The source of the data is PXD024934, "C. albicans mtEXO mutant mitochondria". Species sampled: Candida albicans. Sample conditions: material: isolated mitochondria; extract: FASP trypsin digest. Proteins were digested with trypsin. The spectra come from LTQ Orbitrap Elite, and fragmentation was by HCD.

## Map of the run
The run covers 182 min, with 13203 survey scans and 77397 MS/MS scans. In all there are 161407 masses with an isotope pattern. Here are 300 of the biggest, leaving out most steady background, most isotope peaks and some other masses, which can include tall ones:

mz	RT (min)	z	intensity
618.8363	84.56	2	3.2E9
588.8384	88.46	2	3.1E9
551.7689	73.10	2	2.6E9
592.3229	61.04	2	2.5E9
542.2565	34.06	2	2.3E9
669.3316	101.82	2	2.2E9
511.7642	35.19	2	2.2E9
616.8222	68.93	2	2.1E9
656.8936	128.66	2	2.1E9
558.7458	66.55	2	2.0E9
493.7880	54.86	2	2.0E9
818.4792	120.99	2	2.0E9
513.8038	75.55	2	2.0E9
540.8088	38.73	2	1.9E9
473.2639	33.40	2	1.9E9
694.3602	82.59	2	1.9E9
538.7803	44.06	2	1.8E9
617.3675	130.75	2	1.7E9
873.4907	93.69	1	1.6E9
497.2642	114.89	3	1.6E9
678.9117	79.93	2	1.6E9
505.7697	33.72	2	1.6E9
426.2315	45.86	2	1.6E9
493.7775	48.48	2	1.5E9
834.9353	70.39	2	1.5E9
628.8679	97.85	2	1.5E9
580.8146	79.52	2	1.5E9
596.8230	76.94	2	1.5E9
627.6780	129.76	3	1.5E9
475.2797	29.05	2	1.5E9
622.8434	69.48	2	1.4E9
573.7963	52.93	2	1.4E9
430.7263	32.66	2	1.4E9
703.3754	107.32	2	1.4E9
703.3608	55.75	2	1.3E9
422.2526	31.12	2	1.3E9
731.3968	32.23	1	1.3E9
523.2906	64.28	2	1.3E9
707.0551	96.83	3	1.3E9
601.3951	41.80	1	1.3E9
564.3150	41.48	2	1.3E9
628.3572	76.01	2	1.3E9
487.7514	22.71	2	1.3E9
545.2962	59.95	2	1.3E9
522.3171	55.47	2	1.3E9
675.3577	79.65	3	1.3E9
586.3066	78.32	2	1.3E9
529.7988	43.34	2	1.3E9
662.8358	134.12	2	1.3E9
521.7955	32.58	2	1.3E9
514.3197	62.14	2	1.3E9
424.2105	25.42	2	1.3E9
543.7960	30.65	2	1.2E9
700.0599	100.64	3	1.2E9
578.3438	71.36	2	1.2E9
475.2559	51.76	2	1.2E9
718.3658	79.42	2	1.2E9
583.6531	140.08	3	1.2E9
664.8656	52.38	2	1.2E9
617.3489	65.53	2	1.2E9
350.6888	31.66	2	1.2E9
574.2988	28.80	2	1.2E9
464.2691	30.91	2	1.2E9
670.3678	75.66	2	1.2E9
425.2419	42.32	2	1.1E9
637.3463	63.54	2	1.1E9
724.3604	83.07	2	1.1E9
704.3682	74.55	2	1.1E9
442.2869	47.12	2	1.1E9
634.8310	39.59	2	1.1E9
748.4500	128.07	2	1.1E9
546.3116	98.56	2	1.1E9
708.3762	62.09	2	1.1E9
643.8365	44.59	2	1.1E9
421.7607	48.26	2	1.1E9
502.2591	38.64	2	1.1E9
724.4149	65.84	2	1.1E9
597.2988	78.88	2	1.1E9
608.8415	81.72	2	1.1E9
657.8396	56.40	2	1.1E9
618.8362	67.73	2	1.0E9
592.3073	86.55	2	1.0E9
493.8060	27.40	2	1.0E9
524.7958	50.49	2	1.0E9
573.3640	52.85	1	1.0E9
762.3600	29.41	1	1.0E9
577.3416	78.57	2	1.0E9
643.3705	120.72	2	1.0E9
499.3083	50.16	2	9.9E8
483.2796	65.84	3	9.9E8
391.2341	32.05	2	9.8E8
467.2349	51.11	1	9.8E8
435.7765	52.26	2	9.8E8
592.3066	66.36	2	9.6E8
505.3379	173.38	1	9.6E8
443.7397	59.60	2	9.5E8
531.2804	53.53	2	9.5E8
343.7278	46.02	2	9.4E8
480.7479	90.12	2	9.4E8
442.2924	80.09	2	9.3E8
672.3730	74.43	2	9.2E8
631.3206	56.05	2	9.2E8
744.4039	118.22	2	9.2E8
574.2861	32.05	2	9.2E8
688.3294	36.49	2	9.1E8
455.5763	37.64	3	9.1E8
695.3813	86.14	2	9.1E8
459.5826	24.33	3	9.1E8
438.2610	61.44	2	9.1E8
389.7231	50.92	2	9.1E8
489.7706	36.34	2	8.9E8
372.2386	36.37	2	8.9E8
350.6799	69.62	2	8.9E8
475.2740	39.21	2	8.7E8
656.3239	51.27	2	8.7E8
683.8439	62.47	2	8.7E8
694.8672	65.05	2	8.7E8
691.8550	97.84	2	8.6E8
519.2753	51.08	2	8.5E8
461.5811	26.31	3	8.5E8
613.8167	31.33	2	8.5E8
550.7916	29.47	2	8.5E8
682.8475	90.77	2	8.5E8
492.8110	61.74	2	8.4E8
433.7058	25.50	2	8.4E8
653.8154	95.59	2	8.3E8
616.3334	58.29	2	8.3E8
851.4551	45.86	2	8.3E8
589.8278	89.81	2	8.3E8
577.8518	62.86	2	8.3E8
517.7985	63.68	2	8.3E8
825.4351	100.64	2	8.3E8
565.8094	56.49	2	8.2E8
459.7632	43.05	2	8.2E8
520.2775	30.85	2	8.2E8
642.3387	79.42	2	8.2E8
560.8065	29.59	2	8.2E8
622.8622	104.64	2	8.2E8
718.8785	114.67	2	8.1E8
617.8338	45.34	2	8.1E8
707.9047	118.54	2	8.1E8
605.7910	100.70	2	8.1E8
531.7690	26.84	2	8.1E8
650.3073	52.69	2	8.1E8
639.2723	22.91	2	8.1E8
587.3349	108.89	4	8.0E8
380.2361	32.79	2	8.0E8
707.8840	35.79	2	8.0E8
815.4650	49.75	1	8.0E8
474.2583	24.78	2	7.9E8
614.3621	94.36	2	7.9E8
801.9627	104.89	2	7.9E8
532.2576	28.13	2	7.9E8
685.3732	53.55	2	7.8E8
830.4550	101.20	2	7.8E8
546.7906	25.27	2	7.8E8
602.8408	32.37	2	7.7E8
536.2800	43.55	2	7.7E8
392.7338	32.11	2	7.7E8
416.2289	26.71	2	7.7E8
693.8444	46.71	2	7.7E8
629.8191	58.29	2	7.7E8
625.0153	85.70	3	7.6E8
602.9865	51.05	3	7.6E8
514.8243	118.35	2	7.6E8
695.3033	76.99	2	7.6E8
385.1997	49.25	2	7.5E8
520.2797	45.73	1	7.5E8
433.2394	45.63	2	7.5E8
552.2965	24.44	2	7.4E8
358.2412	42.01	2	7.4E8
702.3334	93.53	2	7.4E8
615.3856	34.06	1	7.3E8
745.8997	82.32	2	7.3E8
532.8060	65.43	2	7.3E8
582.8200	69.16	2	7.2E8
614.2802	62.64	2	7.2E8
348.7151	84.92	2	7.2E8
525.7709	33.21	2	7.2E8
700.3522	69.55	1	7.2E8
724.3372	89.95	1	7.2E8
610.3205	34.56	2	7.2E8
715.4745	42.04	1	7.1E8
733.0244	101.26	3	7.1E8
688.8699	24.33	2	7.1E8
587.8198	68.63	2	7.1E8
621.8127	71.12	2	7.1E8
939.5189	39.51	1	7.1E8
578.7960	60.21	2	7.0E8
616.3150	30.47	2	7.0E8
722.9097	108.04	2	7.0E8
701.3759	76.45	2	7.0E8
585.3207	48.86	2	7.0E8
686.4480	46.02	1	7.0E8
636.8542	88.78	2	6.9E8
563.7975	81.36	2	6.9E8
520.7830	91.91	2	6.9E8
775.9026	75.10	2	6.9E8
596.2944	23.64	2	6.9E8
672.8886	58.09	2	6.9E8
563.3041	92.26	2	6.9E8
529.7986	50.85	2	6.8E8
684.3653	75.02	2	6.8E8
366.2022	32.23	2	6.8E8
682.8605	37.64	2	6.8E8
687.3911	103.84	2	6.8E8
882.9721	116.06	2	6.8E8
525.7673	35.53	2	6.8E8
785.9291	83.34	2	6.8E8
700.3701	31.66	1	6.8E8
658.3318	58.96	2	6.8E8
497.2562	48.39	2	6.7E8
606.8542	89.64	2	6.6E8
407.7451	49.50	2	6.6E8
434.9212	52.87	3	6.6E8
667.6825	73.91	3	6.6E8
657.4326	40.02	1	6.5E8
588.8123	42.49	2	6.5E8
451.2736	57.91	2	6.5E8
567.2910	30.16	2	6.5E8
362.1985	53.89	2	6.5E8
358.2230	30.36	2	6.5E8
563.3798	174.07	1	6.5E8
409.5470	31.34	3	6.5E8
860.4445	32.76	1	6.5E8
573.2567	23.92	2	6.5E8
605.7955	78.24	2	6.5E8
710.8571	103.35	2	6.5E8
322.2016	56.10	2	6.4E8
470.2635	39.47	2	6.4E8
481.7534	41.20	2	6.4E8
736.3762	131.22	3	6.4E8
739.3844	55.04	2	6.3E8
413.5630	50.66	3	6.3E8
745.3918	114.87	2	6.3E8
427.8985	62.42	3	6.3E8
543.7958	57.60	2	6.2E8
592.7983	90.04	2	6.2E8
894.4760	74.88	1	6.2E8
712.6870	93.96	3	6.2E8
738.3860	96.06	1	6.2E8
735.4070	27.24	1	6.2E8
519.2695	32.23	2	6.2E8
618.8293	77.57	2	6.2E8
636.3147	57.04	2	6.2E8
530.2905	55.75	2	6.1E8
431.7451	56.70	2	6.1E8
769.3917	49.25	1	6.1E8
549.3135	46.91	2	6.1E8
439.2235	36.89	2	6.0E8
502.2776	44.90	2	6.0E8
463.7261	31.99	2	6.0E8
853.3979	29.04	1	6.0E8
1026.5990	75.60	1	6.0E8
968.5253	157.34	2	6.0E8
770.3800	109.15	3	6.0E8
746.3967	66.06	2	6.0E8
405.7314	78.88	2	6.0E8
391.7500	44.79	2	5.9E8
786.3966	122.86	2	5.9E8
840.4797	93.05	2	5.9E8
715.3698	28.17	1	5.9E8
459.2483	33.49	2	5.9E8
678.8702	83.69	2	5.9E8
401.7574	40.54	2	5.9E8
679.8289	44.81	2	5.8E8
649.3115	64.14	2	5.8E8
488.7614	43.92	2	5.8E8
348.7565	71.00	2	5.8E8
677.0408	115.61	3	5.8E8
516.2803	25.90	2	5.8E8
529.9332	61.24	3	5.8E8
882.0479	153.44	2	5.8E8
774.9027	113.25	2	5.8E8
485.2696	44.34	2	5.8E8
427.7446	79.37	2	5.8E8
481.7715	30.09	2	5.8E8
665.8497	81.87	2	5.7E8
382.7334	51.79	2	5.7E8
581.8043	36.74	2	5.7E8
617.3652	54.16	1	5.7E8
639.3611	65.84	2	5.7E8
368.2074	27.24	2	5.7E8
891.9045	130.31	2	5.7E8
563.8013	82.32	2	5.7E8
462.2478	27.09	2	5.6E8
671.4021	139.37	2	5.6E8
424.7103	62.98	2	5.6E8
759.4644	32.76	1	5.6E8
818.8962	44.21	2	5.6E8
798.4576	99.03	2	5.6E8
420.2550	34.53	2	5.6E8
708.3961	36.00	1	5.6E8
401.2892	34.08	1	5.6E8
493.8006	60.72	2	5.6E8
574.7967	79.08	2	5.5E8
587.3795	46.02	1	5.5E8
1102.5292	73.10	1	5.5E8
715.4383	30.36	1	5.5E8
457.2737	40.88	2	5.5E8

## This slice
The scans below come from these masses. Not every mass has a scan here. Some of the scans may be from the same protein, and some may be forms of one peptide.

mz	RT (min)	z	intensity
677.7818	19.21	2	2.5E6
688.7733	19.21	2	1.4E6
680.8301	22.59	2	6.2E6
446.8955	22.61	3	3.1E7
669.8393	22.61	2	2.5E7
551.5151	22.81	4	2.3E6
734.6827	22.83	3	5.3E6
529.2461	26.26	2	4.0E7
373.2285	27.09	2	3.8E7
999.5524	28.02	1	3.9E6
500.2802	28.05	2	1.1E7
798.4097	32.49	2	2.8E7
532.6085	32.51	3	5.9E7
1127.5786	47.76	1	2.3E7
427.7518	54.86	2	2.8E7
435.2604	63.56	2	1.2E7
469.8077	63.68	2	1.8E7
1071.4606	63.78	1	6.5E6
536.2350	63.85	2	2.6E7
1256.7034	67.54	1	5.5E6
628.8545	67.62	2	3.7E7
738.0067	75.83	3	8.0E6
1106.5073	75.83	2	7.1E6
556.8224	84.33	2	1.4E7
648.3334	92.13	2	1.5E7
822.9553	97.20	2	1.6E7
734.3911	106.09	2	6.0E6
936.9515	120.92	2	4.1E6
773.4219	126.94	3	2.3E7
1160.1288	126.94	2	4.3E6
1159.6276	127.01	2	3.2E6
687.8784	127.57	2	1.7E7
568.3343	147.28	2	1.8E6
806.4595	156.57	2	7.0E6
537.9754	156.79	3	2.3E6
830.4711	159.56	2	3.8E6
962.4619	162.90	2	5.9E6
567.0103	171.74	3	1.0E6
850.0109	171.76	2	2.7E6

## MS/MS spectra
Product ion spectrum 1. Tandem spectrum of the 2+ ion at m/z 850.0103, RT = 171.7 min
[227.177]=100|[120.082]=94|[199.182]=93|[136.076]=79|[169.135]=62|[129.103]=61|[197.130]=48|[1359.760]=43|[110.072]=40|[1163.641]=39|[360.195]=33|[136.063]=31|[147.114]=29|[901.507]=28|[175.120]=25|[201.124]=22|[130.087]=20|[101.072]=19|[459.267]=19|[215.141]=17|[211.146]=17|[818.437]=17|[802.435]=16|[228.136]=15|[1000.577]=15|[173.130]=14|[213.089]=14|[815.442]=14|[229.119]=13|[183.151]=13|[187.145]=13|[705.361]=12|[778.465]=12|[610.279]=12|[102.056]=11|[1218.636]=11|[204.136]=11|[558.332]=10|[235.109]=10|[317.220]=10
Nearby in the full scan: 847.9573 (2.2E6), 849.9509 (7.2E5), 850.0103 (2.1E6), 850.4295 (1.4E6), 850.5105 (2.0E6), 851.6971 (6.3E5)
Peak labels:
mz,ion
101.072,Q immonium
102.056,E immonium
129.103,y(1)-H2O
130.087,y(1)-NH3
136.076,Y immonium
147.114,y(1)
169.135,internal PV-CO
183.151,internal IP-CO
197.130,internal PV
199.182,a(2)
201.124,internal LD-CO
211.146,internal IP
227.177,b(2)
228.136,internal VQ
229.119,internal LD
317.220,y(3)
360.195,internal PVY
558.332,internal PVYVV
802.435,y(7)
901.507,y(8)
1000.577,y(9)
1163.641,y(10)
1359.760,y(12)
Sequence: LIIPVYVVQELDGLK [0.99]

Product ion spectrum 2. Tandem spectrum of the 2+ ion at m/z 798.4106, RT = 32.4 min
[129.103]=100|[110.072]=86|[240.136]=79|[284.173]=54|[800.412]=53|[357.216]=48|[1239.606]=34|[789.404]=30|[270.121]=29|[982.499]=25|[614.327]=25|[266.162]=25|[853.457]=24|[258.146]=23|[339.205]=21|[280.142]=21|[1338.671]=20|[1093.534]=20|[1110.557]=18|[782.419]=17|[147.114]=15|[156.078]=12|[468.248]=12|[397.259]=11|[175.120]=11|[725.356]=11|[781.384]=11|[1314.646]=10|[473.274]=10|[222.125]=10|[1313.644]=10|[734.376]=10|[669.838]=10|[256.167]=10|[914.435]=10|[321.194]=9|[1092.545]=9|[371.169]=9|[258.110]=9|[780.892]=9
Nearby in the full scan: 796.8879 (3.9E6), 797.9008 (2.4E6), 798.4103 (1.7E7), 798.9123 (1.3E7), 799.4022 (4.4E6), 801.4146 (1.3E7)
Peak labels:
mz,ion
110.072,H immonium
129.103,y(1)-H2O
147.114,y(1)
240.136,b(2)-H2O
258.110,internal EQ
258.146,b(2)
266.162,y(2)-H2O
284.173,y(2)
339.205,b(3)-H2O
357.216,b(3)
397.259,y(3)
468.248,b(4)-H2O
669.838,y(11)++
725.356,b(12)++
782.419,y(6)
789.404,prec-H2O++
853.457,y(7)
982.499,y(8)
1092.545,y(9)-H2O
1093.534,y(9)-NH3
1110.557,y(9)
1239.606,y(10)
1338.671,y(11)
Sequence: EKVEQEAEQQIHK [0.99]

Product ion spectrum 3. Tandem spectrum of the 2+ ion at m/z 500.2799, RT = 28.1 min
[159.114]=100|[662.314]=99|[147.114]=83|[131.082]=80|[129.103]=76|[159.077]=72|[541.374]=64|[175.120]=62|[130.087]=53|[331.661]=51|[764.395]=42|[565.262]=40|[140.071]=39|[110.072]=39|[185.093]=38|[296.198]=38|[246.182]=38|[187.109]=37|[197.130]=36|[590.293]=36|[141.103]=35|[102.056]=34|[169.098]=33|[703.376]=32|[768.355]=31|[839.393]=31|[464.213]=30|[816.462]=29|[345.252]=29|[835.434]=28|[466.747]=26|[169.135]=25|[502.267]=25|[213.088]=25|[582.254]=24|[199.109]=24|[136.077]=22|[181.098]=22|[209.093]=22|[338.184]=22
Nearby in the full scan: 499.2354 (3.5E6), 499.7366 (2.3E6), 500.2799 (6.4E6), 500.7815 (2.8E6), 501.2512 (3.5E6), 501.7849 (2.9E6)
Peak labels:
mz,ion
102.056,a(1)
129.103,y(1)-H2O
130.087,y(1)-NH3
147.114,y(1)
213.088,b(2)-H2O
246.182,y(2)
296.198,internal PVV
345.252,y(3)
541.374,y(5)
835.434,b(8)-H2O
Sequence: ETNNPVVVK [0.99]

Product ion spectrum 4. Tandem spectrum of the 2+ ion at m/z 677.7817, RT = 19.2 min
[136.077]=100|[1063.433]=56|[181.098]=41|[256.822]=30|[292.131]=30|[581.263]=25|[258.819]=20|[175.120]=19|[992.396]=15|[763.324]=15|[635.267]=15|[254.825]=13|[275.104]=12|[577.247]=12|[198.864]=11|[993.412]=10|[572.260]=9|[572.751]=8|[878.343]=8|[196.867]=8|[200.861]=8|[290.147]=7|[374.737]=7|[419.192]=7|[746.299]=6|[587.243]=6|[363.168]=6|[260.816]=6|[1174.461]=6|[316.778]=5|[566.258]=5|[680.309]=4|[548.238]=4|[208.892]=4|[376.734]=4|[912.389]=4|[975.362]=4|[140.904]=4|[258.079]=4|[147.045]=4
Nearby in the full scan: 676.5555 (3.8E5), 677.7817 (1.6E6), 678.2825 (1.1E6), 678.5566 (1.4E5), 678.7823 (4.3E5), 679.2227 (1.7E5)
Peak labels:
mz,ion
136.077,Y immonium
175.120,y(1)
275.104,b(2)-NH3
290.147,y(2)
292.131,b(2)
363.168,b(3)
419.192,y(3)
548.238,y(4)
587.243,y(10)-H2O++
635.267,y(5)
746.299,y(6)-NH3
763.324,y(6)
878.343,y(7)
975.362,y(8)-NH3
992.396,y(8)
1063.433,y(9)
1174.461,y(10)-NH3
Sequence: YQANDQSEEDR [0.99]

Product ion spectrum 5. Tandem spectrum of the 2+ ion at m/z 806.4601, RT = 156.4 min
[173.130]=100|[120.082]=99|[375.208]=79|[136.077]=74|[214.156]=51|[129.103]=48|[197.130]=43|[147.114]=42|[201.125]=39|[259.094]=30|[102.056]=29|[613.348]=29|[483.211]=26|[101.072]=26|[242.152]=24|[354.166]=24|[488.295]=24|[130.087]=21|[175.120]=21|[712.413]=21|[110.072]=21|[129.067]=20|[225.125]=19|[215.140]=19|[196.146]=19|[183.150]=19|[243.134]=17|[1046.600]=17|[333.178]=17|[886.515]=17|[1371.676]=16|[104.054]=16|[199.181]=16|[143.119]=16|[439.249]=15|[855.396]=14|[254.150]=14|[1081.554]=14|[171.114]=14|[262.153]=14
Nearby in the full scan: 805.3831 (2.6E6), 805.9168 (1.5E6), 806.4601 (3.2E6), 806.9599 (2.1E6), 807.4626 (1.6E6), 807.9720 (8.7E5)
Peak labels:
mz,ion
101.072,a(1)
102.056,E immonium
104.054,M immonium
129.103,y(1)-H2O
130.087,y(1)-NH3
147.114,y(1)
214.156,a(2)
225.125,b(2)-NH3
242.152,b(2)
354.166,b(3)-NH3
375.208,y(3)
483.211,b(4)-NH3
488.295,y(4)
886.515,y(8)
Sequence: QIEELIEAVVLPMK [0.90]

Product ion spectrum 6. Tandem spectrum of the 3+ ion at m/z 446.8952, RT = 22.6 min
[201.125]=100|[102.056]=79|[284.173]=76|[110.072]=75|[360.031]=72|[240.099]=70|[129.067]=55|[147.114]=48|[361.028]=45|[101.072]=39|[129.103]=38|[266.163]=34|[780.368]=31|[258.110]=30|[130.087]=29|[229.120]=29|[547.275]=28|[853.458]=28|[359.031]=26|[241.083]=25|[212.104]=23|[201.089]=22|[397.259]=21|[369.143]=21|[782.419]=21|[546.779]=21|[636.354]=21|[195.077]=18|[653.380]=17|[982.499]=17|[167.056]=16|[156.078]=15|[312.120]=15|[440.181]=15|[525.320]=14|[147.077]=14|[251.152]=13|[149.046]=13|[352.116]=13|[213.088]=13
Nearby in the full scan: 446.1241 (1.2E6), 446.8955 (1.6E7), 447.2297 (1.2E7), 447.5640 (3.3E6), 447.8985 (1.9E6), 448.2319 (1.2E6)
Relative to scan 2, the neutral mass is about 257.14 Da lighter. Shared peaks include that scan's y(1), y(2), y(3), y(6), y(7) and y(8).
Peak labels:
mz,ion
101.072,Q immonium
102.056,E immonium
110.072,H immonium
129.103,y(1)-H2O
130.087,y(1)-NH3
147.114,y(1)
201.089,internal EA
201.125,a(2)
229.120,b(2)
240.099,internal EQ-H2O
251.152,internal IH
258.110,internal EQ
266.163,y(2)-H2O
284.173,y(2)
397.259,y(3)
525.320,y(4)
546.779,y(9)-H2O++
547.275,y(9)-NH3++
636.354,y(5)-NH3
653.380,y(5)
782.419,y(6)
853.458,y(7)
982.499,y(8)
Sequence: VEQEAEQQIHK [0.99]

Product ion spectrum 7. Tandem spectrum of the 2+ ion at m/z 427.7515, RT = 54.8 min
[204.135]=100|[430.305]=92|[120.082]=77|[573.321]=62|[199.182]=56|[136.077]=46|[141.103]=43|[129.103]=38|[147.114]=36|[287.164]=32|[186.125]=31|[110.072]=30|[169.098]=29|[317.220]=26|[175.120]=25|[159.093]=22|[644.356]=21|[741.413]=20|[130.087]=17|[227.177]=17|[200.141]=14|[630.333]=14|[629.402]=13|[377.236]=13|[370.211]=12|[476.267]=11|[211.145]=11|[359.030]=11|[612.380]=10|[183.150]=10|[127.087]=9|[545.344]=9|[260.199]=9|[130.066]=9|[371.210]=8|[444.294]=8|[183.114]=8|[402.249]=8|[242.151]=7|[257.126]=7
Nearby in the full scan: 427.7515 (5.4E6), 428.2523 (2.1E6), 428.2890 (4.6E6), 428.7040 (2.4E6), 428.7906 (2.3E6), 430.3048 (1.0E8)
Peak labels:
mz,ion
175.120,y(1)
183.150,a(2)
211.145,b(2)
287.164,y(5)++
371.210,y(7)++
476.267,y(4)
573.321,y(5)
644.356,y(6)
741.413,y(7)
Sequence: IPAPGLMR [0.99]

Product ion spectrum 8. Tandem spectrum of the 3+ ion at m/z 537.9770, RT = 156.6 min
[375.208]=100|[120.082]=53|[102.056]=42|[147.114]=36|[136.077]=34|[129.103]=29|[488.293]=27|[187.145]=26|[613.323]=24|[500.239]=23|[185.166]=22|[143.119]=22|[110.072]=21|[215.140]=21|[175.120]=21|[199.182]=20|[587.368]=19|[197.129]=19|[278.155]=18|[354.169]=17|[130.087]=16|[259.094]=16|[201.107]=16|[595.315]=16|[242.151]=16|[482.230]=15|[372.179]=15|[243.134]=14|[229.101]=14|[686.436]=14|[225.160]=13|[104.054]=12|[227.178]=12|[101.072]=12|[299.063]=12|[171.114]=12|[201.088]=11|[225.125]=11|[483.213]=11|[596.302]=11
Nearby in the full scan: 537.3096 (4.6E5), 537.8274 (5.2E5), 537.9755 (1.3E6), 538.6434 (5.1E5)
Same neutral mass as scan 5, in a different charge state and at about the same time. The peaks in common include that scan's b(2), y(1), y(3) and y(4).
Peak labels:
mz,ion
101.072,a(1)
102.056,E immonium
104.054,M immonium
129.103,y(1)-H2O
130.087,y(1)-NH3
143.119,internal AV-CO
147.114,y(1)
171.114,internal AV
199.182,internal LI-CO
201.088,internal EA
201.107,internal PM-CO
215.140,internal IE-CO
225.125,b(2)-NH3
227.178,internal LI
229.101,internal PM
242.151,b(2)
243.134,internal IE
259.094,internal EE
278.155,y(2)
354.169,b(3)-NH3
372.179,internal IEE
375.208,y(3)
482.230,b(4)-H2O
483.213,b(4)-NH3
488.293,y(4)
500.239,b(4)
587.368,y(5)
595.315,b(5)-H2O
596.302,b(5)-NH3
613.323,b(5)
686.436,y(6)
Sequence: QIEELIEAVVLPMK [0.99]

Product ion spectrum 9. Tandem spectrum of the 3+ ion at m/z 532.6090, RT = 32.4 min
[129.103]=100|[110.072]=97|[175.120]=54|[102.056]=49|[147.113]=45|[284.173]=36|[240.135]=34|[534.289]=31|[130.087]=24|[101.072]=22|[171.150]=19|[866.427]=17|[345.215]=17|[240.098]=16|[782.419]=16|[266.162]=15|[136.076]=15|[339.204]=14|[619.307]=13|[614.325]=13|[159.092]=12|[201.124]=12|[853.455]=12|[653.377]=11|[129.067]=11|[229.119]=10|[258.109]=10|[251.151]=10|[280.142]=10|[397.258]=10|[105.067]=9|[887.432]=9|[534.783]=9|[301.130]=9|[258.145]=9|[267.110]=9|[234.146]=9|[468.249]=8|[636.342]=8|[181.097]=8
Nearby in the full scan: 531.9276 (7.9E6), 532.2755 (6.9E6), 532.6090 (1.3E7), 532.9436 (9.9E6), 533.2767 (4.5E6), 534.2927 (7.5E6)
The same neutral mass as scan 2, in a different charge state and at about the same time. The peaks in common include scan 2's b(2), y(1), y(2), y(3), y(6) and y(7).
Peak labels:
mz,ion
101.072,Q immonium
102.056,a(1)
110.072,H immonium
129.103,y(1)-H2O
130.087,y(1)-NH3
147.113,y(1)
201.124,internal VE-CO
229.119,internal VE
240.098,internal EQ-H2O
240.135,b(2)-H2O
251.151,internal IH
258.109,internal EQ
258.145,b(2)
266.162,y(2)-H2O
284.173,y(2)
339.204,b(3)-H2O
397.258,y(3)
468.249,b(4)-H2O
653.377,y(5)
782.419,y(6)
853.455,y(7)
Sequence: EKVEQEAEQQIHK [0.99]

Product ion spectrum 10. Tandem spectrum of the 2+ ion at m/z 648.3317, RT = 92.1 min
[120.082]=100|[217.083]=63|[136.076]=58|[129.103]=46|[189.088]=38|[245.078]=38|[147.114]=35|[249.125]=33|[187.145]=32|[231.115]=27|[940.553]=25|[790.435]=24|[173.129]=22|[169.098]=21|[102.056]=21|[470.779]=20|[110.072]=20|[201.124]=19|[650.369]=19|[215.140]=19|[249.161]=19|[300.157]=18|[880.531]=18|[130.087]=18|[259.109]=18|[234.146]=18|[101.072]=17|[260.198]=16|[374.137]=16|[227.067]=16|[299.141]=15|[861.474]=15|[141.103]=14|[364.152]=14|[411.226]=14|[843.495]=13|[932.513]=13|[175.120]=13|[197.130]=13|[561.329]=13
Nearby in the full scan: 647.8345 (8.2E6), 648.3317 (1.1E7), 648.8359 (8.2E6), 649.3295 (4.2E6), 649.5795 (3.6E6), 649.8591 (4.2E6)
Peak labels:
mz,ion
102.056,E immonium
120.082,F immonium
129.103,y(1)-H2O
130.087,y(1)-NH3
147.114,y(1)
189.088,a(2)
217.083,b(2)
234.146,y(2)
300.157,internal LDA
364.152,b(3)
861.474,y(8)
932.513,y(9)
Sequence: SEFANTLDALSK [0.90]

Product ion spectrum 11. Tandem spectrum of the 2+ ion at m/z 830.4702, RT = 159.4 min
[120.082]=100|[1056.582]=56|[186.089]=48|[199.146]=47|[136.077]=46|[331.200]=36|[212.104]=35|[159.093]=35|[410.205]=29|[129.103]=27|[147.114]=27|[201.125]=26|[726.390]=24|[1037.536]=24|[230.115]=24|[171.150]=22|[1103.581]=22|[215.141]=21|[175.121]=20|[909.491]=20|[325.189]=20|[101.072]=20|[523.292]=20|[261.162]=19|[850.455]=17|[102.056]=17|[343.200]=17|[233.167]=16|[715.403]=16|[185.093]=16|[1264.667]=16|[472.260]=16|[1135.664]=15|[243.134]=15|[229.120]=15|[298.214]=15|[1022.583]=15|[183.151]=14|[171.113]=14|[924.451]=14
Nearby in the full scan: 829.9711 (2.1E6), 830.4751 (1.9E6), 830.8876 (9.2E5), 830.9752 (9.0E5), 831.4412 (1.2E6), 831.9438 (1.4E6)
Peak labels:
mz,ion
101.072,a(1)
120.082,F immonium
129.103,y(1)-H2O
147.114,y(1)
212.104,b(2)-H2O
230.115,b(2)
325.189,b(3)-H2O
331.200,y(3)
343.200,b(3)
472.260,b(4)-H2O
715.403,y(7)
1056.582,y(10)
Sequence: QTIFLPMIGLVDPSK via the M+1 peak [0.90]

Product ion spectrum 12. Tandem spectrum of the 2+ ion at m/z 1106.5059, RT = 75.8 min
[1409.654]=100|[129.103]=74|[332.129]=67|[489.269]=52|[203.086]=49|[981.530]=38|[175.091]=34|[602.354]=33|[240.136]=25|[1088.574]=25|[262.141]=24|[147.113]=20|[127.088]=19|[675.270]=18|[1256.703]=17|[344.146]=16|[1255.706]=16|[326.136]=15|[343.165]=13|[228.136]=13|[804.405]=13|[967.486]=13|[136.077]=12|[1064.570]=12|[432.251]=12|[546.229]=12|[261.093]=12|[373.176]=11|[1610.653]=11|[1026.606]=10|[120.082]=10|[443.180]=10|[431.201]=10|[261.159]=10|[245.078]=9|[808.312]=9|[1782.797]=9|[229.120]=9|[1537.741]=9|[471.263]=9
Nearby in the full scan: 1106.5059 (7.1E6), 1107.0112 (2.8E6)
Peak labels:
mz,ion
129.103,y(1)-H2O
136.077,Y immonium
147.113,y(1)
175.091,a(2)
203.086,b(2)
228.136,internal IGG
229.120,internal EV
245.078,internal DE
261.093,internal ME
262.141,y(2)
326.136,internal EVD-H2O
332.129,b(3)
343.165,internal DIGG
344.146,internal EVD
373.176,internal DEK
431.201,b(4)
432.251,y(4)
443.180,internal PTED
471.263,y(5)-H2O
489.269,y(5)
546.229,b(5)
602.354,y(6)
675.270,b(6)
804.405,y(8)
967.486,y(9)
1409.654,y(13)
1537.741,y(14)
1610.653,b(14)
Sequence: AMEVDEKPTEDYSDIGGLDK [0.99]

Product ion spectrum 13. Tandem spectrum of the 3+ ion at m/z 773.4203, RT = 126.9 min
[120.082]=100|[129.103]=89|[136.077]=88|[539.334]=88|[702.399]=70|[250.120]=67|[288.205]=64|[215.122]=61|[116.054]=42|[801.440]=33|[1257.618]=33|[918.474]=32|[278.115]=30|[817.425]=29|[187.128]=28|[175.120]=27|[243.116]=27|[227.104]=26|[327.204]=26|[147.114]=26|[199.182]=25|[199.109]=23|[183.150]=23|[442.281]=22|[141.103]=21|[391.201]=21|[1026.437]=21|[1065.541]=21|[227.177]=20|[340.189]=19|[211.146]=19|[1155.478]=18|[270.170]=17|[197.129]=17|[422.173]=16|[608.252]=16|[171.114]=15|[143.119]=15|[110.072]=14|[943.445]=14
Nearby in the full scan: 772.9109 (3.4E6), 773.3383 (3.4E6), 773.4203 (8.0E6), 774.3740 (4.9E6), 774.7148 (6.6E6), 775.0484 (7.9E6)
Peak labels:
mz,ion
120.082,F immonium
129.103,y(1)-H2O
136.077,Y immonium
147.114,y(1)
183.150,a(2)
211.146,b(2)
340.189,b(3)
801.440,y(7)
Sequence: LPEINESPVVFYKPIEDLSK via the M+1 peak [0.40] / another sequence or form [0.60]

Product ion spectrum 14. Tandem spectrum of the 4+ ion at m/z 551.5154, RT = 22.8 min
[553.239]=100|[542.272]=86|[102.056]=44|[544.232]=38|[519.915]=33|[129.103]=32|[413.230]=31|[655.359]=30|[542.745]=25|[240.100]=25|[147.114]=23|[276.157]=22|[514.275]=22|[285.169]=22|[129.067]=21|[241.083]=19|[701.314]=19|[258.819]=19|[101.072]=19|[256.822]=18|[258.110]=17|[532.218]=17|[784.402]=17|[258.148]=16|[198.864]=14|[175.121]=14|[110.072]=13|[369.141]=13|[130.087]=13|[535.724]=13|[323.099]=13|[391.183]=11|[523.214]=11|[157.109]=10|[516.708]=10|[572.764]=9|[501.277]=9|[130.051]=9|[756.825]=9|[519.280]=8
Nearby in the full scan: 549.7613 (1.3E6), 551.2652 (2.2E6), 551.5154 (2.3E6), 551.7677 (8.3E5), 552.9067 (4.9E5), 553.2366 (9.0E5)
Peak labels:
mz,ion
101.072,Q immonium
102.056,E immonium
129.103,y(1)-H2O
130.087,y(1)-NH3
147.114,y(1)
258.148,y(2)-H2O
276.157,y(2)
285.169,b(2)
391.183,y(3)
413.230,b(3)
501.277,y(4)-H2O
514.275,a(4)
519.280,y(4)
542.272,b(4)
572.764,y(9)-NH3++
655.359,b(5)
701.314,y(11)-NH3++
784.402,b(6)
Sequence: RQQELEQEQEQEQKDEK via the M+1 peak [0.98]

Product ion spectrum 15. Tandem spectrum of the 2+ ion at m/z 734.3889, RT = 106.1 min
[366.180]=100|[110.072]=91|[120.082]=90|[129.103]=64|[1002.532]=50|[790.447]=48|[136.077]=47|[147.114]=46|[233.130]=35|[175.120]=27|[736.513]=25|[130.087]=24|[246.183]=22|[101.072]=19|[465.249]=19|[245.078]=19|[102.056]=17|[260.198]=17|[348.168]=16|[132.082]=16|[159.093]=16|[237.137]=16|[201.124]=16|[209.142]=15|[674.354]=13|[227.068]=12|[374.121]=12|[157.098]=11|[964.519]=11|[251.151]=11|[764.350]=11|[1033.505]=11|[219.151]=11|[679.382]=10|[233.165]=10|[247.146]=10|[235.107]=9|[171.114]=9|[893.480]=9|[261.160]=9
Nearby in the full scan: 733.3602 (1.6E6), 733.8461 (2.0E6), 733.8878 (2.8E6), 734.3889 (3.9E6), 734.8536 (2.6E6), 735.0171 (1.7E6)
Peak labels:
mz,ion
101.072,Q immonium
110.072,H immonium
120.082,F immonium
129.103,y(1)-H2O
130.087,y(1)-NH3
147.114,y(1)
171.114,internal GL
201.124,a(2)
209.142,internal HV-CO
237.137,internal HV
251.151,internal IH
260.198,y(2)
348.168,b(3)-H2O
366.180,b(3)
465.249,b(4)
790.447,y(7)
1002.532,y(9)
Sequence: DIHVPDPFTQGLK via the M+1 peak [0.90]

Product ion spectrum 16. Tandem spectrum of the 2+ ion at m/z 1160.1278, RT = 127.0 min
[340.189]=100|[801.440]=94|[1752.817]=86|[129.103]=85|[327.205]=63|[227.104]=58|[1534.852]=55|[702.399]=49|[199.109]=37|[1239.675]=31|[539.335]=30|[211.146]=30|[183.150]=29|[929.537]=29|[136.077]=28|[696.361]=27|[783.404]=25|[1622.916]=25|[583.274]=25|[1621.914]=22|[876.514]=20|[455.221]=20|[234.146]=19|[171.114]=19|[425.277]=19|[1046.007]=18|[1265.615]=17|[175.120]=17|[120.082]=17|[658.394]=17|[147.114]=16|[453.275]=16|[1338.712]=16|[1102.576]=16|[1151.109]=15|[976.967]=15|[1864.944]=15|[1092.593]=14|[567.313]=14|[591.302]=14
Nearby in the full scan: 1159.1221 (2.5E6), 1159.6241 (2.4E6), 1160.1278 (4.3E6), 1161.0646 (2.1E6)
Peak labels:
mz,ion
120.082,F immonium
129.103,y(1)-H2O
136.077,Y immonium
147.114,y(1)
183.150,a(2)
199.109,internal PE-CO
211.146,b(2)
227.104,internal PE
234.146,y(2)
340.189,b(3)
425.277,a(4)
453.275,b(4)
567.313,b(5)
583.274,internal PEINE
591.302,y(5)
696.361,b(6)
783.404,b(7)
801.440,y(7)
929.537,y(8)
1092.593,y(9)
1102.576,y(19)++
1239.675,y(10)
1338.712,y(11)
1534.852,y(13)
1621.914,y(14)
1622.916,y(14) 13C
1864.944,y(16)
Sequence: LPEINESPVVFYKPIEDLSK via the M+2 peak [0.99]

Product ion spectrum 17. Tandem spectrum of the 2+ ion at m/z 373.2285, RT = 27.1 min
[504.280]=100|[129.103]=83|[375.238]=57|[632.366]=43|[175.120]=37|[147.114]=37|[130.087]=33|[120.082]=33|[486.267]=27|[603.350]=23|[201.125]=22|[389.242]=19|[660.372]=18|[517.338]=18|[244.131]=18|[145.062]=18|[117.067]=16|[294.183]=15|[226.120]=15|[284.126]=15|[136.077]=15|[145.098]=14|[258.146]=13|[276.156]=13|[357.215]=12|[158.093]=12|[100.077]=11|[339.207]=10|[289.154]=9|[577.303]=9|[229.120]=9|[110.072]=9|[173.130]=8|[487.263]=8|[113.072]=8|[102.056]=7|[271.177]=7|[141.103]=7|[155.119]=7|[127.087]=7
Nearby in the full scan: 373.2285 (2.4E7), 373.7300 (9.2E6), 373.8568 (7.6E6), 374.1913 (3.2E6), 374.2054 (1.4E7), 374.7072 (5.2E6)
Peak labels:
mz,ion
129.103,y(1)-H2O
130.087,y(1)-NH3
147.114,y(1)
201.125,a(2)
229.120,b(2)
517.338,y(5)
632.366,y(6)
Sequence: LDLSIGK [0.30] / another sequence or form [0.70]

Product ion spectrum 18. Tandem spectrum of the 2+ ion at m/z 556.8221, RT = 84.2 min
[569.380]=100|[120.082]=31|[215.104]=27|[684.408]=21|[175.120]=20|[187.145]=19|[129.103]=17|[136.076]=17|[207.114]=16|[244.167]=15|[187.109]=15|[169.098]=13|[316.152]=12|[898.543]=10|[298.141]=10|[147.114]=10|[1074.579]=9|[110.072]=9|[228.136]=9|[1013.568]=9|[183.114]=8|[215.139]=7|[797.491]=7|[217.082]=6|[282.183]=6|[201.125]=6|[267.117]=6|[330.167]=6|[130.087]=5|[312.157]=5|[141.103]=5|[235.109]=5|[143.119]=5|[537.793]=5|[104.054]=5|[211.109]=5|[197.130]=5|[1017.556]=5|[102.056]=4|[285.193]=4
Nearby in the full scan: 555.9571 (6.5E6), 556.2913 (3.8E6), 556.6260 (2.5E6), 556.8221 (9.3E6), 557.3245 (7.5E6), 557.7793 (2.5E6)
Peak labels:
mz,ion
141.103,internal PA-CO
169.098,internal PA
175.120,y(1)
187.109,a(2)
187.145,internal TL-CO
197.130,internal TL-H2O
215.104,b(2)
215.139,internal TL
217.082,internal DT
282.183,internal PAL
285.193,y(5)++
298.141,b(3)-H2O
312.157,internal DTL-H2O
316.152,b(3)
330.167,internal DTL
569.380,y(5)
684.408,y(6)
797.491,y(7)
898.543,y(8)
1013.568,y(9)
Sequence: VDTLDPALLR [0.99]

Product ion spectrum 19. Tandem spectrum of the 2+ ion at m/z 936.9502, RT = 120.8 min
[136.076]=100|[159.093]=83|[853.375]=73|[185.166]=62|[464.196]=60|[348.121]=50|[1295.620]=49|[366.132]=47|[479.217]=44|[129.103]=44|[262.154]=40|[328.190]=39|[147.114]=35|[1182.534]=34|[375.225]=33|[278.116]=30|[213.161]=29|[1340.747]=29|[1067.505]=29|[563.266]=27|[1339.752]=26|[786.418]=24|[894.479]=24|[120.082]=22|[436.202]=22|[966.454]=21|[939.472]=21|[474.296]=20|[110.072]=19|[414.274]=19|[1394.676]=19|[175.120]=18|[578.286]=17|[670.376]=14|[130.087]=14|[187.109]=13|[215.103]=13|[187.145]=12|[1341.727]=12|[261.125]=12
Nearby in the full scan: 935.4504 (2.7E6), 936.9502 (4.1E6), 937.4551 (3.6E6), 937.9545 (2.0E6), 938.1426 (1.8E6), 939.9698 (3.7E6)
Peak labels:
mz,ion
136.076,Y immonium
175.120,y(1)
185.166,internal LV-CO
213.161,internal LV
262.154,y(2)
328.190,internal VLD
348.121,b(3)-H2O
366.132,b(3)
479.217,b(4)
578.286,b(5)
853.375,y(7)
966.454,y(8)
1067.505,y(9)
1182.534,y(10)
1295.620,y(11)
1394.676,y(12)
Sequence: DSYLVLDTLPSEYDSR [0.99]

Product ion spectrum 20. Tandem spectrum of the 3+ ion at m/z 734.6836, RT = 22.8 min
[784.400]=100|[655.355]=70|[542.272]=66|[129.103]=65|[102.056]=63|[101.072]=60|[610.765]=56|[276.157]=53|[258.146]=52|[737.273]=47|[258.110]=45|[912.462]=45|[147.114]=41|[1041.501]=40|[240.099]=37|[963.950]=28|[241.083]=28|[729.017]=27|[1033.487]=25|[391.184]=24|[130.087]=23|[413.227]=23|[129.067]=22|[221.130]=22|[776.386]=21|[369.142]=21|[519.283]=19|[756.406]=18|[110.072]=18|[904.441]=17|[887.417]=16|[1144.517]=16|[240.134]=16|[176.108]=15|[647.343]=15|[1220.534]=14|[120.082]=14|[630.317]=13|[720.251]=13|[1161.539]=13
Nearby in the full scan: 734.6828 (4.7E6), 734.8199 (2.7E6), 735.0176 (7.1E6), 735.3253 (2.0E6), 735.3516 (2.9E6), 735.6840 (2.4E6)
Peak labels:
mz,ion
101.072,Q immonium
102.056,E immonium
129.103,y(1)-H2O
130.087,y(1)-NH3
147.114,y(1)
240.099,internal QE-H2O
258.110,internal QE
258.146,y(2)-H2O
276.157,y(2)
391.184,y(3)
413.227,b(3)
519.283,y(4)
542.272,b(4)
630.317,y(5)-NH3
647.343,y(5)
655.355,b(5)
729.017,prec-NH3+++
756.406,a(6)
776.386,y(6)
784.400,b(6)
887.417,y(7)-NH3
904.441,y(7)
912.462,b(7)
963.950,b(15)++
1033.487,y(8)
1041.501,b(8)
1144.517,y(9)-NH3
1161.539,y(9)
Sequence: RQQELEQEQEQEQKDEK [0.99]

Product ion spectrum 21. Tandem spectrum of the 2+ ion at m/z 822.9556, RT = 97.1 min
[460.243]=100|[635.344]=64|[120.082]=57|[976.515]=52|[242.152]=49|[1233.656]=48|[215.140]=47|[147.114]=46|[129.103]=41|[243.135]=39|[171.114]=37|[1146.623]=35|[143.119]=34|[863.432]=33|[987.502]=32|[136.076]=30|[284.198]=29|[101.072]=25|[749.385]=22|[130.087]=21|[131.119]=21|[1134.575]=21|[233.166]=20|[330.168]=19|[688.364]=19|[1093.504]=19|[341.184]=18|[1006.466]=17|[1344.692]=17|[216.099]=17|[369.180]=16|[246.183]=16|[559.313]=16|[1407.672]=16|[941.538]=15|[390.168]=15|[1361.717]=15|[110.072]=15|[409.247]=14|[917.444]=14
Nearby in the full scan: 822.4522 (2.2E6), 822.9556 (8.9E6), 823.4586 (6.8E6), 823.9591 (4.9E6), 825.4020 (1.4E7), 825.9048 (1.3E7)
Peak labels:
mz,ion
101.072,Q immonium
129.103,y(1)-H2O
130.087,y(1)-NH3
136.076,Y immonium
143.119,a(2)
147.114,y(1)
171.114,b(2)
216.099,internal QS
242.152,internal IQ
246.183,y(2)
284.198,b(3)
390.168,internal PEY
409.247,y(3)
635.344,y(5)
749.385,y(6)
863.432,y(7)
976.515,y(8)
1146.623,y(10)
1233.656,y(11)
1344.692,y(12)-NH3
1361.717,y(12)
Sequence: GLIQSGILNNPEYVK [0.99]

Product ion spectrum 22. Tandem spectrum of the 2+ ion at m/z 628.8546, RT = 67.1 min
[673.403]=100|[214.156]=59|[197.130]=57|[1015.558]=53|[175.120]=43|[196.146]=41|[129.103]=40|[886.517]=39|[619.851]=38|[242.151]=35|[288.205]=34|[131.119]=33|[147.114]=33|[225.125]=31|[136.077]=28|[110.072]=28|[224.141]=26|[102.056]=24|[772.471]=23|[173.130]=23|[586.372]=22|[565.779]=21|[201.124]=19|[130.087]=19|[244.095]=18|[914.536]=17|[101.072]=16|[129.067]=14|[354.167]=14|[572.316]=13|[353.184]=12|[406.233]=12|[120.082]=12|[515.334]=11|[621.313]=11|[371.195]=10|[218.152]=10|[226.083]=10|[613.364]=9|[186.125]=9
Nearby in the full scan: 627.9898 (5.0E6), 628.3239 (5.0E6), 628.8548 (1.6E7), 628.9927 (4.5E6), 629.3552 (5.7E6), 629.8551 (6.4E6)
Peak labels:
mz,ion
101.072,a(1)
102.056,E immonium
175.120,y(1)
214.156,a(2)
224.141,b(2)-H2O
225.125,b(2)-NH3
226.083,internal EN-H2O
242.151,b(2)
244.095,internal EN
288.205,y(2)
353.184,b(3)-H2O
354.167,b(3)-NH3
371.195,b(3)
515.334,y(4)
586.372,y(5)
619.851,prec-H2O++
673.403,y(6)
772.471,y(7)
886.517,y(8)
1015.558,y(9)
Sequence: QLENVSANIIR [0.99]

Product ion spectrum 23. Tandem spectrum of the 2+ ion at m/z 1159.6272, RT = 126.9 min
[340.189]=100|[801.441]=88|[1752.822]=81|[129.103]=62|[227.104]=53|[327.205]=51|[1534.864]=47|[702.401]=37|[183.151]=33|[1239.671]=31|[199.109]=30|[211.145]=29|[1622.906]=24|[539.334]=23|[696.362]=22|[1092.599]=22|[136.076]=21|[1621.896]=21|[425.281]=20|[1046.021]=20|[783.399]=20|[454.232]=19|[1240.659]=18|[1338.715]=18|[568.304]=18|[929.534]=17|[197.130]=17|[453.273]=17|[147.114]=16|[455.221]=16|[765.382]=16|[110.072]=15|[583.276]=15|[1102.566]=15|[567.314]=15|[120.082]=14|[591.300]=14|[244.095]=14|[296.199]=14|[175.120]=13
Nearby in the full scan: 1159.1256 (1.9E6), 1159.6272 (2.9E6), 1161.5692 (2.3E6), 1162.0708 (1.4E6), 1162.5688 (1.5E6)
Peak labels:
mz,ion
120.082,F immonium
129.103,y(1)-H2O
136.076,Y immonium
147.114,y(1)
183.151,a(2)
197.130,internal PV
199.109,internal PE-CO
211.145,b(2)
227.104,internal PE
244.095,internal NE
296.199,internal PVV
340.189,b(3)
425.281,a(4)
453.273,b(4)
454.232,internal PEIN
567.314,b(5)
568.304,internal PIEDL
583.276,internal PEINE
591.300,y(5)
696.362,b(6)
765.382,b(7)-H2O
783.399,b(7)
801.441,y(7)
929.534,y(8)
1092.599,y(9)
1239.671,y(10)
1534.864,y(13)
1621.896,y(14)
1622.906,y(14) 13C
Sequence: LPEINESPVVFYKPIEDLSK via the M+1 peak [0.99]

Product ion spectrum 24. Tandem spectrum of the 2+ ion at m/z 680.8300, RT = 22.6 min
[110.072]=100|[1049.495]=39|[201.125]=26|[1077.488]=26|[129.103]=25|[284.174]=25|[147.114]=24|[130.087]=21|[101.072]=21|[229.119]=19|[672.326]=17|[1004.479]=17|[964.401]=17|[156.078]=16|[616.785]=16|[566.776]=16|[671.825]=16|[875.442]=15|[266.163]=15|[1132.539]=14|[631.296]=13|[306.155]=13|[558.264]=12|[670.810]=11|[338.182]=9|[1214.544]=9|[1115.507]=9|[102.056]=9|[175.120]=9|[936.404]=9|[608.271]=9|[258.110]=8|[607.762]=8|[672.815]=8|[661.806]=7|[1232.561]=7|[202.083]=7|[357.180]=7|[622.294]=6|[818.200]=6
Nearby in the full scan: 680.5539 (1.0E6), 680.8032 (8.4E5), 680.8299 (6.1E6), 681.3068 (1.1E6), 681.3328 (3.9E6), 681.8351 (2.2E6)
Compared with scan 6, the neutral mass is about 21.98 Da heavier. Recurring here: scan 6's b(2), y(1) and y(2). Moved by the same mass: scan 6's y(7) to 875.442, y(8) to 1004.479.
Peak labels:
mz,ion
101.072,Q immonium
102.056,E immonium
110.072,H immonium
129.103,y(1)-H2O
130.087,y(1)-NH3
147.114,y(1)
201.125,a(2)
229.119,b(2)
258.110,internal EQ
266.163,y(2)-H2O
284.174,y(2)
357.180,b(3)
558.264,y(9)-NH3++
566.776,y(9)++
622.294,y(10)-H2O++
631.296,y(10)++
671.825,prec-H2O++
672.326,prec-NH3++
875.442,y(7)
936.404,a(8)
964.401,b(8)
1004.479,y(8)
1049.495,a(9)
1077.488,b(9)
1115.507,y(9)-NH3
1132.539,y(9)
1214.544,b(10)
Sequence: VEQEAEQQIHK plus a sodium ion in place of a proton (+21.982 Da), site not determined [0.90]

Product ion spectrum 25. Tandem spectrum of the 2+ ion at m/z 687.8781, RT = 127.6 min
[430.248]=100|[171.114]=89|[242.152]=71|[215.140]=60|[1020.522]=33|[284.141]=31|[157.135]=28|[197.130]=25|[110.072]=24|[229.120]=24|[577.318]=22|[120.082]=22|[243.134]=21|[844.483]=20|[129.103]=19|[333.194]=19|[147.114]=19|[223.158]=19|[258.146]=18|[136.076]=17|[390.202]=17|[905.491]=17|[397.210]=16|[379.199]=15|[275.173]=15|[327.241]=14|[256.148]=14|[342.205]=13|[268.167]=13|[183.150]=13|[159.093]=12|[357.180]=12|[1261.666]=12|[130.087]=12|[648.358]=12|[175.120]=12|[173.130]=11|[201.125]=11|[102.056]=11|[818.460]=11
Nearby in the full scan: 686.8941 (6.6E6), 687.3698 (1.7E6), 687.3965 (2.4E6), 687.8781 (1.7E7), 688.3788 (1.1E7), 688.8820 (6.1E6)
Peak labels:
mz,ion
120.082,F immonium
129.103,y(1)-H2O
130.087,y(1)-NH3
147.114,y(1)
159.093,W immonium
171.114,b(2)
201.125,internal ID-CO
229.120,internal ID
242.152,b(3)
256.148,internal PW-CO
258.146,internal SGL
284.141,internal PW
333.194,y(2)
357.180,internal GAID
430.248,y(3)
577.318,y(4)
648.358,y(5)
818.460,y(7)
905.491,y(8)
1020.522,y(9)
1261.666,y(12)
Sequence: IGAIDSGLAFPWK [0.99]

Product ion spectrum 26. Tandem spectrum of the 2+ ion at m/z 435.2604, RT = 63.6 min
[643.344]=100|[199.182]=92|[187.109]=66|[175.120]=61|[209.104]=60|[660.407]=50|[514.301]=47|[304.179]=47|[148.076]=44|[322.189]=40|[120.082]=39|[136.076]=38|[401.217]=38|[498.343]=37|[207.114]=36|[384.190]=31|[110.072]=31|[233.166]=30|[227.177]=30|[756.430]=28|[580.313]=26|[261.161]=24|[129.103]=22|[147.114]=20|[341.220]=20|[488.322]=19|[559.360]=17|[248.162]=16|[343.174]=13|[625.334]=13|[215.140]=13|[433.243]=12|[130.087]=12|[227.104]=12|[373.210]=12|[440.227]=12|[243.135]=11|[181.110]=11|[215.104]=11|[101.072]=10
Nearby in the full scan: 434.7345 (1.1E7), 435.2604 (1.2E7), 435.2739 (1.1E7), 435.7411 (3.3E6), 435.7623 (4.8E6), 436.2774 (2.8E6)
Peak labels:
mz,ion
175.120,y(1)
199.182,a(2)
227.177,b(2)
384.190,y(3)-NH3
401.217,y(3)
514.301,y(4)
625.334,y(5)-H2O
643.344,y(5)
756.430,y(6)
Sequence: LLELPER [0.99]

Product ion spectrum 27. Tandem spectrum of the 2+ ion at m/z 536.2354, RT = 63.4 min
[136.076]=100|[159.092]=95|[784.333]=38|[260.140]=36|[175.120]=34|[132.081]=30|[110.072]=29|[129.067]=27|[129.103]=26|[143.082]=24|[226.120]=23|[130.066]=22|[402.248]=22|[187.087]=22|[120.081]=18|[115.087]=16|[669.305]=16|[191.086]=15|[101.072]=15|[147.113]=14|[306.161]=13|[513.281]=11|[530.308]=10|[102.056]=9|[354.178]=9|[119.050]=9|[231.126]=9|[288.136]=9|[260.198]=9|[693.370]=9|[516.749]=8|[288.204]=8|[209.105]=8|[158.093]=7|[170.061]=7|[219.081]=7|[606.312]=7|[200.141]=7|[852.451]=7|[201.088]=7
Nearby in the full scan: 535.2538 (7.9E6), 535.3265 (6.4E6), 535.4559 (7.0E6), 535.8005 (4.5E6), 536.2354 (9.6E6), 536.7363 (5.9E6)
Peak labels:
mz,ion
102.056,E immonium
136.076,Y immonium
158.093,y(1)-NH3
159.092,W immonium
175.120,y(1)
260.140,a(2)
288.136,b(2)
306.161,y(2)
669.305,y(5)
784.333,y(6)
Sequence: TWDAYEMR [0.99]

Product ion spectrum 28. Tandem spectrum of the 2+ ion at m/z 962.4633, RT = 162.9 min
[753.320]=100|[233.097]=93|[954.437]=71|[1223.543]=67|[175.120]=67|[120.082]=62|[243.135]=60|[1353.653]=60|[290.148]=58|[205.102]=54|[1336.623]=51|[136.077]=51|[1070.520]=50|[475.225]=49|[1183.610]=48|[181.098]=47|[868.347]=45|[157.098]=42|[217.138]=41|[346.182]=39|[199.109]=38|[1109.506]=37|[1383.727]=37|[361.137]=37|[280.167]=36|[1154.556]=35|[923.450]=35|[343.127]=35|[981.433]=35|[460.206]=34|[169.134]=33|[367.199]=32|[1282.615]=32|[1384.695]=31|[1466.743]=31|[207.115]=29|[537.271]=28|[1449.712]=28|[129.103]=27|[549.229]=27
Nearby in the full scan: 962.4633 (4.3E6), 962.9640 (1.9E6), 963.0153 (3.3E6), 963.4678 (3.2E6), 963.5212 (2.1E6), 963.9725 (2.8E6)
Peak labels:
mz,ion
120.082,F immonium
175.120,y(1)
205.102,a(2)
233.097,b(2)
243.135,internal LE
290.148,y(2)
346.182,b(3)
475.225,b(4)
549.229,y(5)
753.320,y(7)
868.347,y(8)
981.433,y(9)
1223.543,y(11)
1336.623,y(12)
1449.712,y(13)
Sequence: TMLELLNQLDGFGSDDR [0.99]
Likely co-fragmented peptide: IMPTVSILFSGEIDQFK [z=2] - y(4) 537.271, y(8) 923.450, y(9) 1070.520, y(10) 1183.610, y(12) 1383.727

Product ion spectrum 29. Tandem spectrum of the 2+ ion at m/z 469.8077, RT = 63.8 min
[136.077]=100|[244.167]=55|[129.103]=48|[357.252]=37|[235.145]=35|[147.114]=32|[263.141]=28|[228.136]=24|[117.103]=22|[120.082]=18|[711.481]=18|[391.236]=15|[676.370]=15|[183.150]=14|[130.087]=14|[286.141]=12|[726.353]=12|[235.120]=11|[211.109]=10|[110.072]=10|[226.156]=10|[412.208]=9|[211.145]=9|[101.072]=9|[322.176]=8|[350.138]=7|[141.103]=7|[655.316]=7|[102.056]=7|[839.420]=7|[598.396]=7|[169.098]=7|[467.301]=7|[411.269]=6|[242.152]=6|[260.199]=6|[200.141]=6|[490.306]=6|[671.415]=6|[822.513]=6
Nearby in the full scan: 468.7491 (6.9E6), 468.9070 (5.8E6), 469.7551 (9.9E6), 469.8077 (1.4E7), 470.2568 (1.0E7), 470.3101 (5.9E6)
Peak labels:
mz,ion
101.072,Q immonium
129.103,y(1)-H2O
130.087,y(1)-NH3
147.114,y(1)
200.141,a(2)
211.109,b(2)-NH3
228.136,b(2)
260.199,y(2)
357.252,y(3)
467.301,y(4)-H2O
598.396,y(5)
711.481,y(6)
822.513,y(7)-NH3
Sequence: VQLIQPIK [0.99]

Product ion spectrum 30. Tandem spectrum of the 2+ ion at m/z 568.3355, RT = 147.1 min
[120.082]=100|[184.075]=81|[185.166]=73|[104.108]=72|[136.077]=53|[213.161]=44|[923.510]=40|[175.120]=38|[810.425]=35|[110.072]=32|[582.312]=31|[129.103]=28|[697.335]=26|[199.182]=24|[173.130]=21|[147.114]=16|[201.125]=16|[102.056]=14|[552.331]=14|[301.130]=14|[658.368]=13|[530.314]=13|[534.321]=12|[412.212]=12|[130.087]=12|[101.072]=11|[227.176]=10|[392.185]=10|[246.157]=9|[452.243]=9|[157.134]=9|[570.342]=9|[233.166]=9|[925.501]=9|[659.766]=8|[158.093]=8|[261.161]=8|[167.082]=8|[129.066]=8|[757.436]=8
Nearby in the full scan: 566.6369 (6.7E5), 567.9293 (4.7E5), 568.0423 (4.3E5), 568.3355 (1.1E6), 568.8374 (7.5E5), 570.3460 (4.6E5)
Peak labels:
mz,ion
136.077,Y immonium
158.093,y(1)-NH3
175.120,y(1)
185.166,a(2)
213.161,b(2)
392.185,internal LDY
582.312,y(4)
697.335,y(5)
810.425,y(6)
923.510,y(7)
Sequence: LVILDYLMR [0.99]

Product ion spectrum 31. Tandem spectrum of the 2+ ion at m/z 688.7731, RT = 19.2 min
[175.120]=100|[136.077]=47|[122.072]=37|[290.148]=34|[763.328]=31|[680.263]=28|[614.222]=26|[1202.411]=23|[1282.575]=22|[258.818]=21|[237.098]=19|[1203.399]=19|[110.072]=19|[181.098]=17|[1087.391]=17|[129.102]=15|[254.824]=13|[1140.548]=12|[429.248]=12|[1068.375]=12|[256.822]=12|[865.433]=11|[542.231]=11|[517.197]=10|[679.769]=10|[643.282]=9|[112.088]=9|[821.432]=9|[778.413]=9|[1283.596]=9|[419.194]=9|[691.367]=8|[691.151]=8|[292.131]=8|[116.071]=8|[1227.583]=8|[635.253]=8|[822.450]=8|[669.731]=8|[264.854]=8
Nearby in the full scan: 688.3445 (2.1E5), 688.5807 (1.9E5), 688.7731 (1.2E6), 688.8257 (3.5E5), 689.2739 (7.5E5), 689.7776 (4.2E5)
Relative to scan 4, this peptide measures about 21.98 Da heavier. Recurring here: scan 4's b(2), y(1), y(2), y(3) and y(6).
Peak labels:
mz,ion
112.088,R-NH3 immonium
136.077,Y immonium
175.120,y(1)
290.148,y(2)
292.131,b(2)
419.194,y(3)
614.222,b(5)
679.769,prec-H2O++
680.263,prec-NH3++
763.328,y(6)
1068.375,y(9)-NH3
1087.391,b(9)
1202.411,b(10)
Sequence: YQANDQSEEDR and a sodium ion in place of a proton (+21.982 Da), position not fixed by the fragments [0.90]

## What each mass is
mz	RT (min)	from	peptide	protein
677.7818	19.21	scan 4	YQANDQSEEDR	CDC39
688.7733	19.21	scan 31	YQANDQSEEDR plus a sodium ion in place of a proton (+21.982 Da), site not determined	CDC39
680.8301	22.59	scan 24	VEQEAEQQIHK plus a sodium ion in place of a proton (+21.982 Da), site not determined	RPS20
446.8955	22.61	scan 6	VEQEAEQQIHK	RPS20
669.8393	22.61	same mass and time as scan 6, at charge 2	VEQEAEQQIHK	RPS20
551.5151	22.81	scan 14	RQQELEQEQEQEQKDEK via the M+1 peak	CDC39
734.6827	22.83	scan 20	RQQELEQEQEQEQKDEK	CDC39
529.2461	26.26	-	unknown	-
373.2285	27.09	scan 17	LDLSIGK (only a guess)	CDC39, if the peptide is right
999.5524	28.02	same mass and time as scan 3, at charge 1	ETNNPVVVK	CDC39
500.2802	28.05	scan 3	ETNNPVVVK	CDC39
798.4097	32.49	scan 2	EKVEQEAEQQIHK	RPS20
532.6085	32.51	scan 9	EKVEQEAEQQIHK	RPS20
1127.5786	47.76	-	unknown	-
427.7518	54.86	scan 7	IPAPGLMR	CDC39
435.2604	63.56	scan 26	LLELPER	CDC39
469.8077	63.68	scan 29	VQLIQPIK	CDC39
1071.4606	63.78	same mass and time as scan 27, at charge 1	TWDAYEMR	RPS20
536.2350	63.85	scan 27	TWDAYEMR	RPS20
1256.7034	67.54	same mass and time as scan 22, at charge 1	QLENVSANIIR	RPS20
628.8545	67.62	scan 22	QLENVSANIIR	RPS20
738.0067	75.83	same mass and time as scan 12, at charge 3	AMEVDEKPTEDYSDIGGLDK	RPT5
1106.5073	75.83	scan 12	AMEVDEKPTEDYSDIGGLDK	RPT5
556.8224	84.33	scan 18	VDTLDPALLR	RPT5
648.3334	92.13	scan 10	SEFANTLDALSK	CDC39
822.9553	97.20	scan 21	GLIQSGILNNPEYVK	CDC39
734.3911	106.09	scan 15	DIHVPDPFTQGLK via the M+1 peak	CDC39
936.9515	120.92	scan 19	DSYLVLDTLPSEYDSR	RPT5
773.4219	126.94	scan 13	LPEINESPVVFYKPIEDLSK via the M+1 peak (only a guess)	CDC39, if the peptide is right
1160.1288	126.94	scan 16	LPEINESPVVFYKPIEDLSK via the M+2 peak	CDC39
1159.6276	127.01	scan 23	LPEINESPVVFYKPIEDLSK via the M+1 peak	CDC39
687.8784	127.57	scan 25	IGAIDSGLAFPWK	Phosphatidylinositol 4-kinase (Q5AA37)
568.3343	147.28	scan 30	LVILDYLMR	Phosphatidylinositol 4-kinase (Q5AA37)
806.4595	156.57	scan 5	QIEELIEAVVLPMK	RPT5
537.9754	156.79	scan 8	QIEELIEAVVLPMK	RPT5
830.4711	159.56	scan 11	QTIFLPMIGLVDPSK via the M+1 peak	RPT5
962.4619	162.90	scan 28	TMLELLNQLDGFGSDDR	RPT5
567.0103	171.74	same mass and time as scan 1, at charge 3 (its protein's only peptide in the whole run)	LIIPVYVVQELDGLK	Transcriptional protein SWT1 (A0A1D8PQL9) (rests on one peptide)
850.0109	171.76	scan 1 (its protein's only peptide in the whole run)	LIIPVYVVQELDGLK	Transcriptional protein SWT1 (A0A1D8PQL9) (rests on one peptide)

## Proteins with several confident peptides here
- Scans 2, 6, 9, 22, 24 and 27: 4 peptides of Small ribosomal subunit protein uS10 (RPS20, Q5A389). These scans cover residues 8-20, 32-42 and 77-84 of its 119 residues.
- Scans 3, 4, 7, 10, 14, 15, 16, 20, 21, 23, 26, 29 and 31: 10 peptides of General negative regulator of transcription subunit 1 (CDC39, A0A1D8PQD2). These scans cover residues 1362-1369, 1380-1388, 1410-1432, 1487-1501, 1649-1655, 1684-1700, 1777-1789, 1793-1812 and 1825-1832 of its 2016 residues. Scans 13 and 17 may belong here too.
- Scans 5, 8, 11, 12, 18, 19 and 28: 6 peptides of 26S proteasome regulatory subunit 6A (RPT5, A0A1D8PMQ4). These scans cover residues 120-134, 146-161, 164-197, 299-315 and 325-334 of its 430 residues.
- Scans 25 and 30: 2 peptides of Phosphatidylinositol 4-kinase (CAALFM_C105980WA, Q5AA37). These scans cover residues 421-429 and 462-474 of its 696 residues.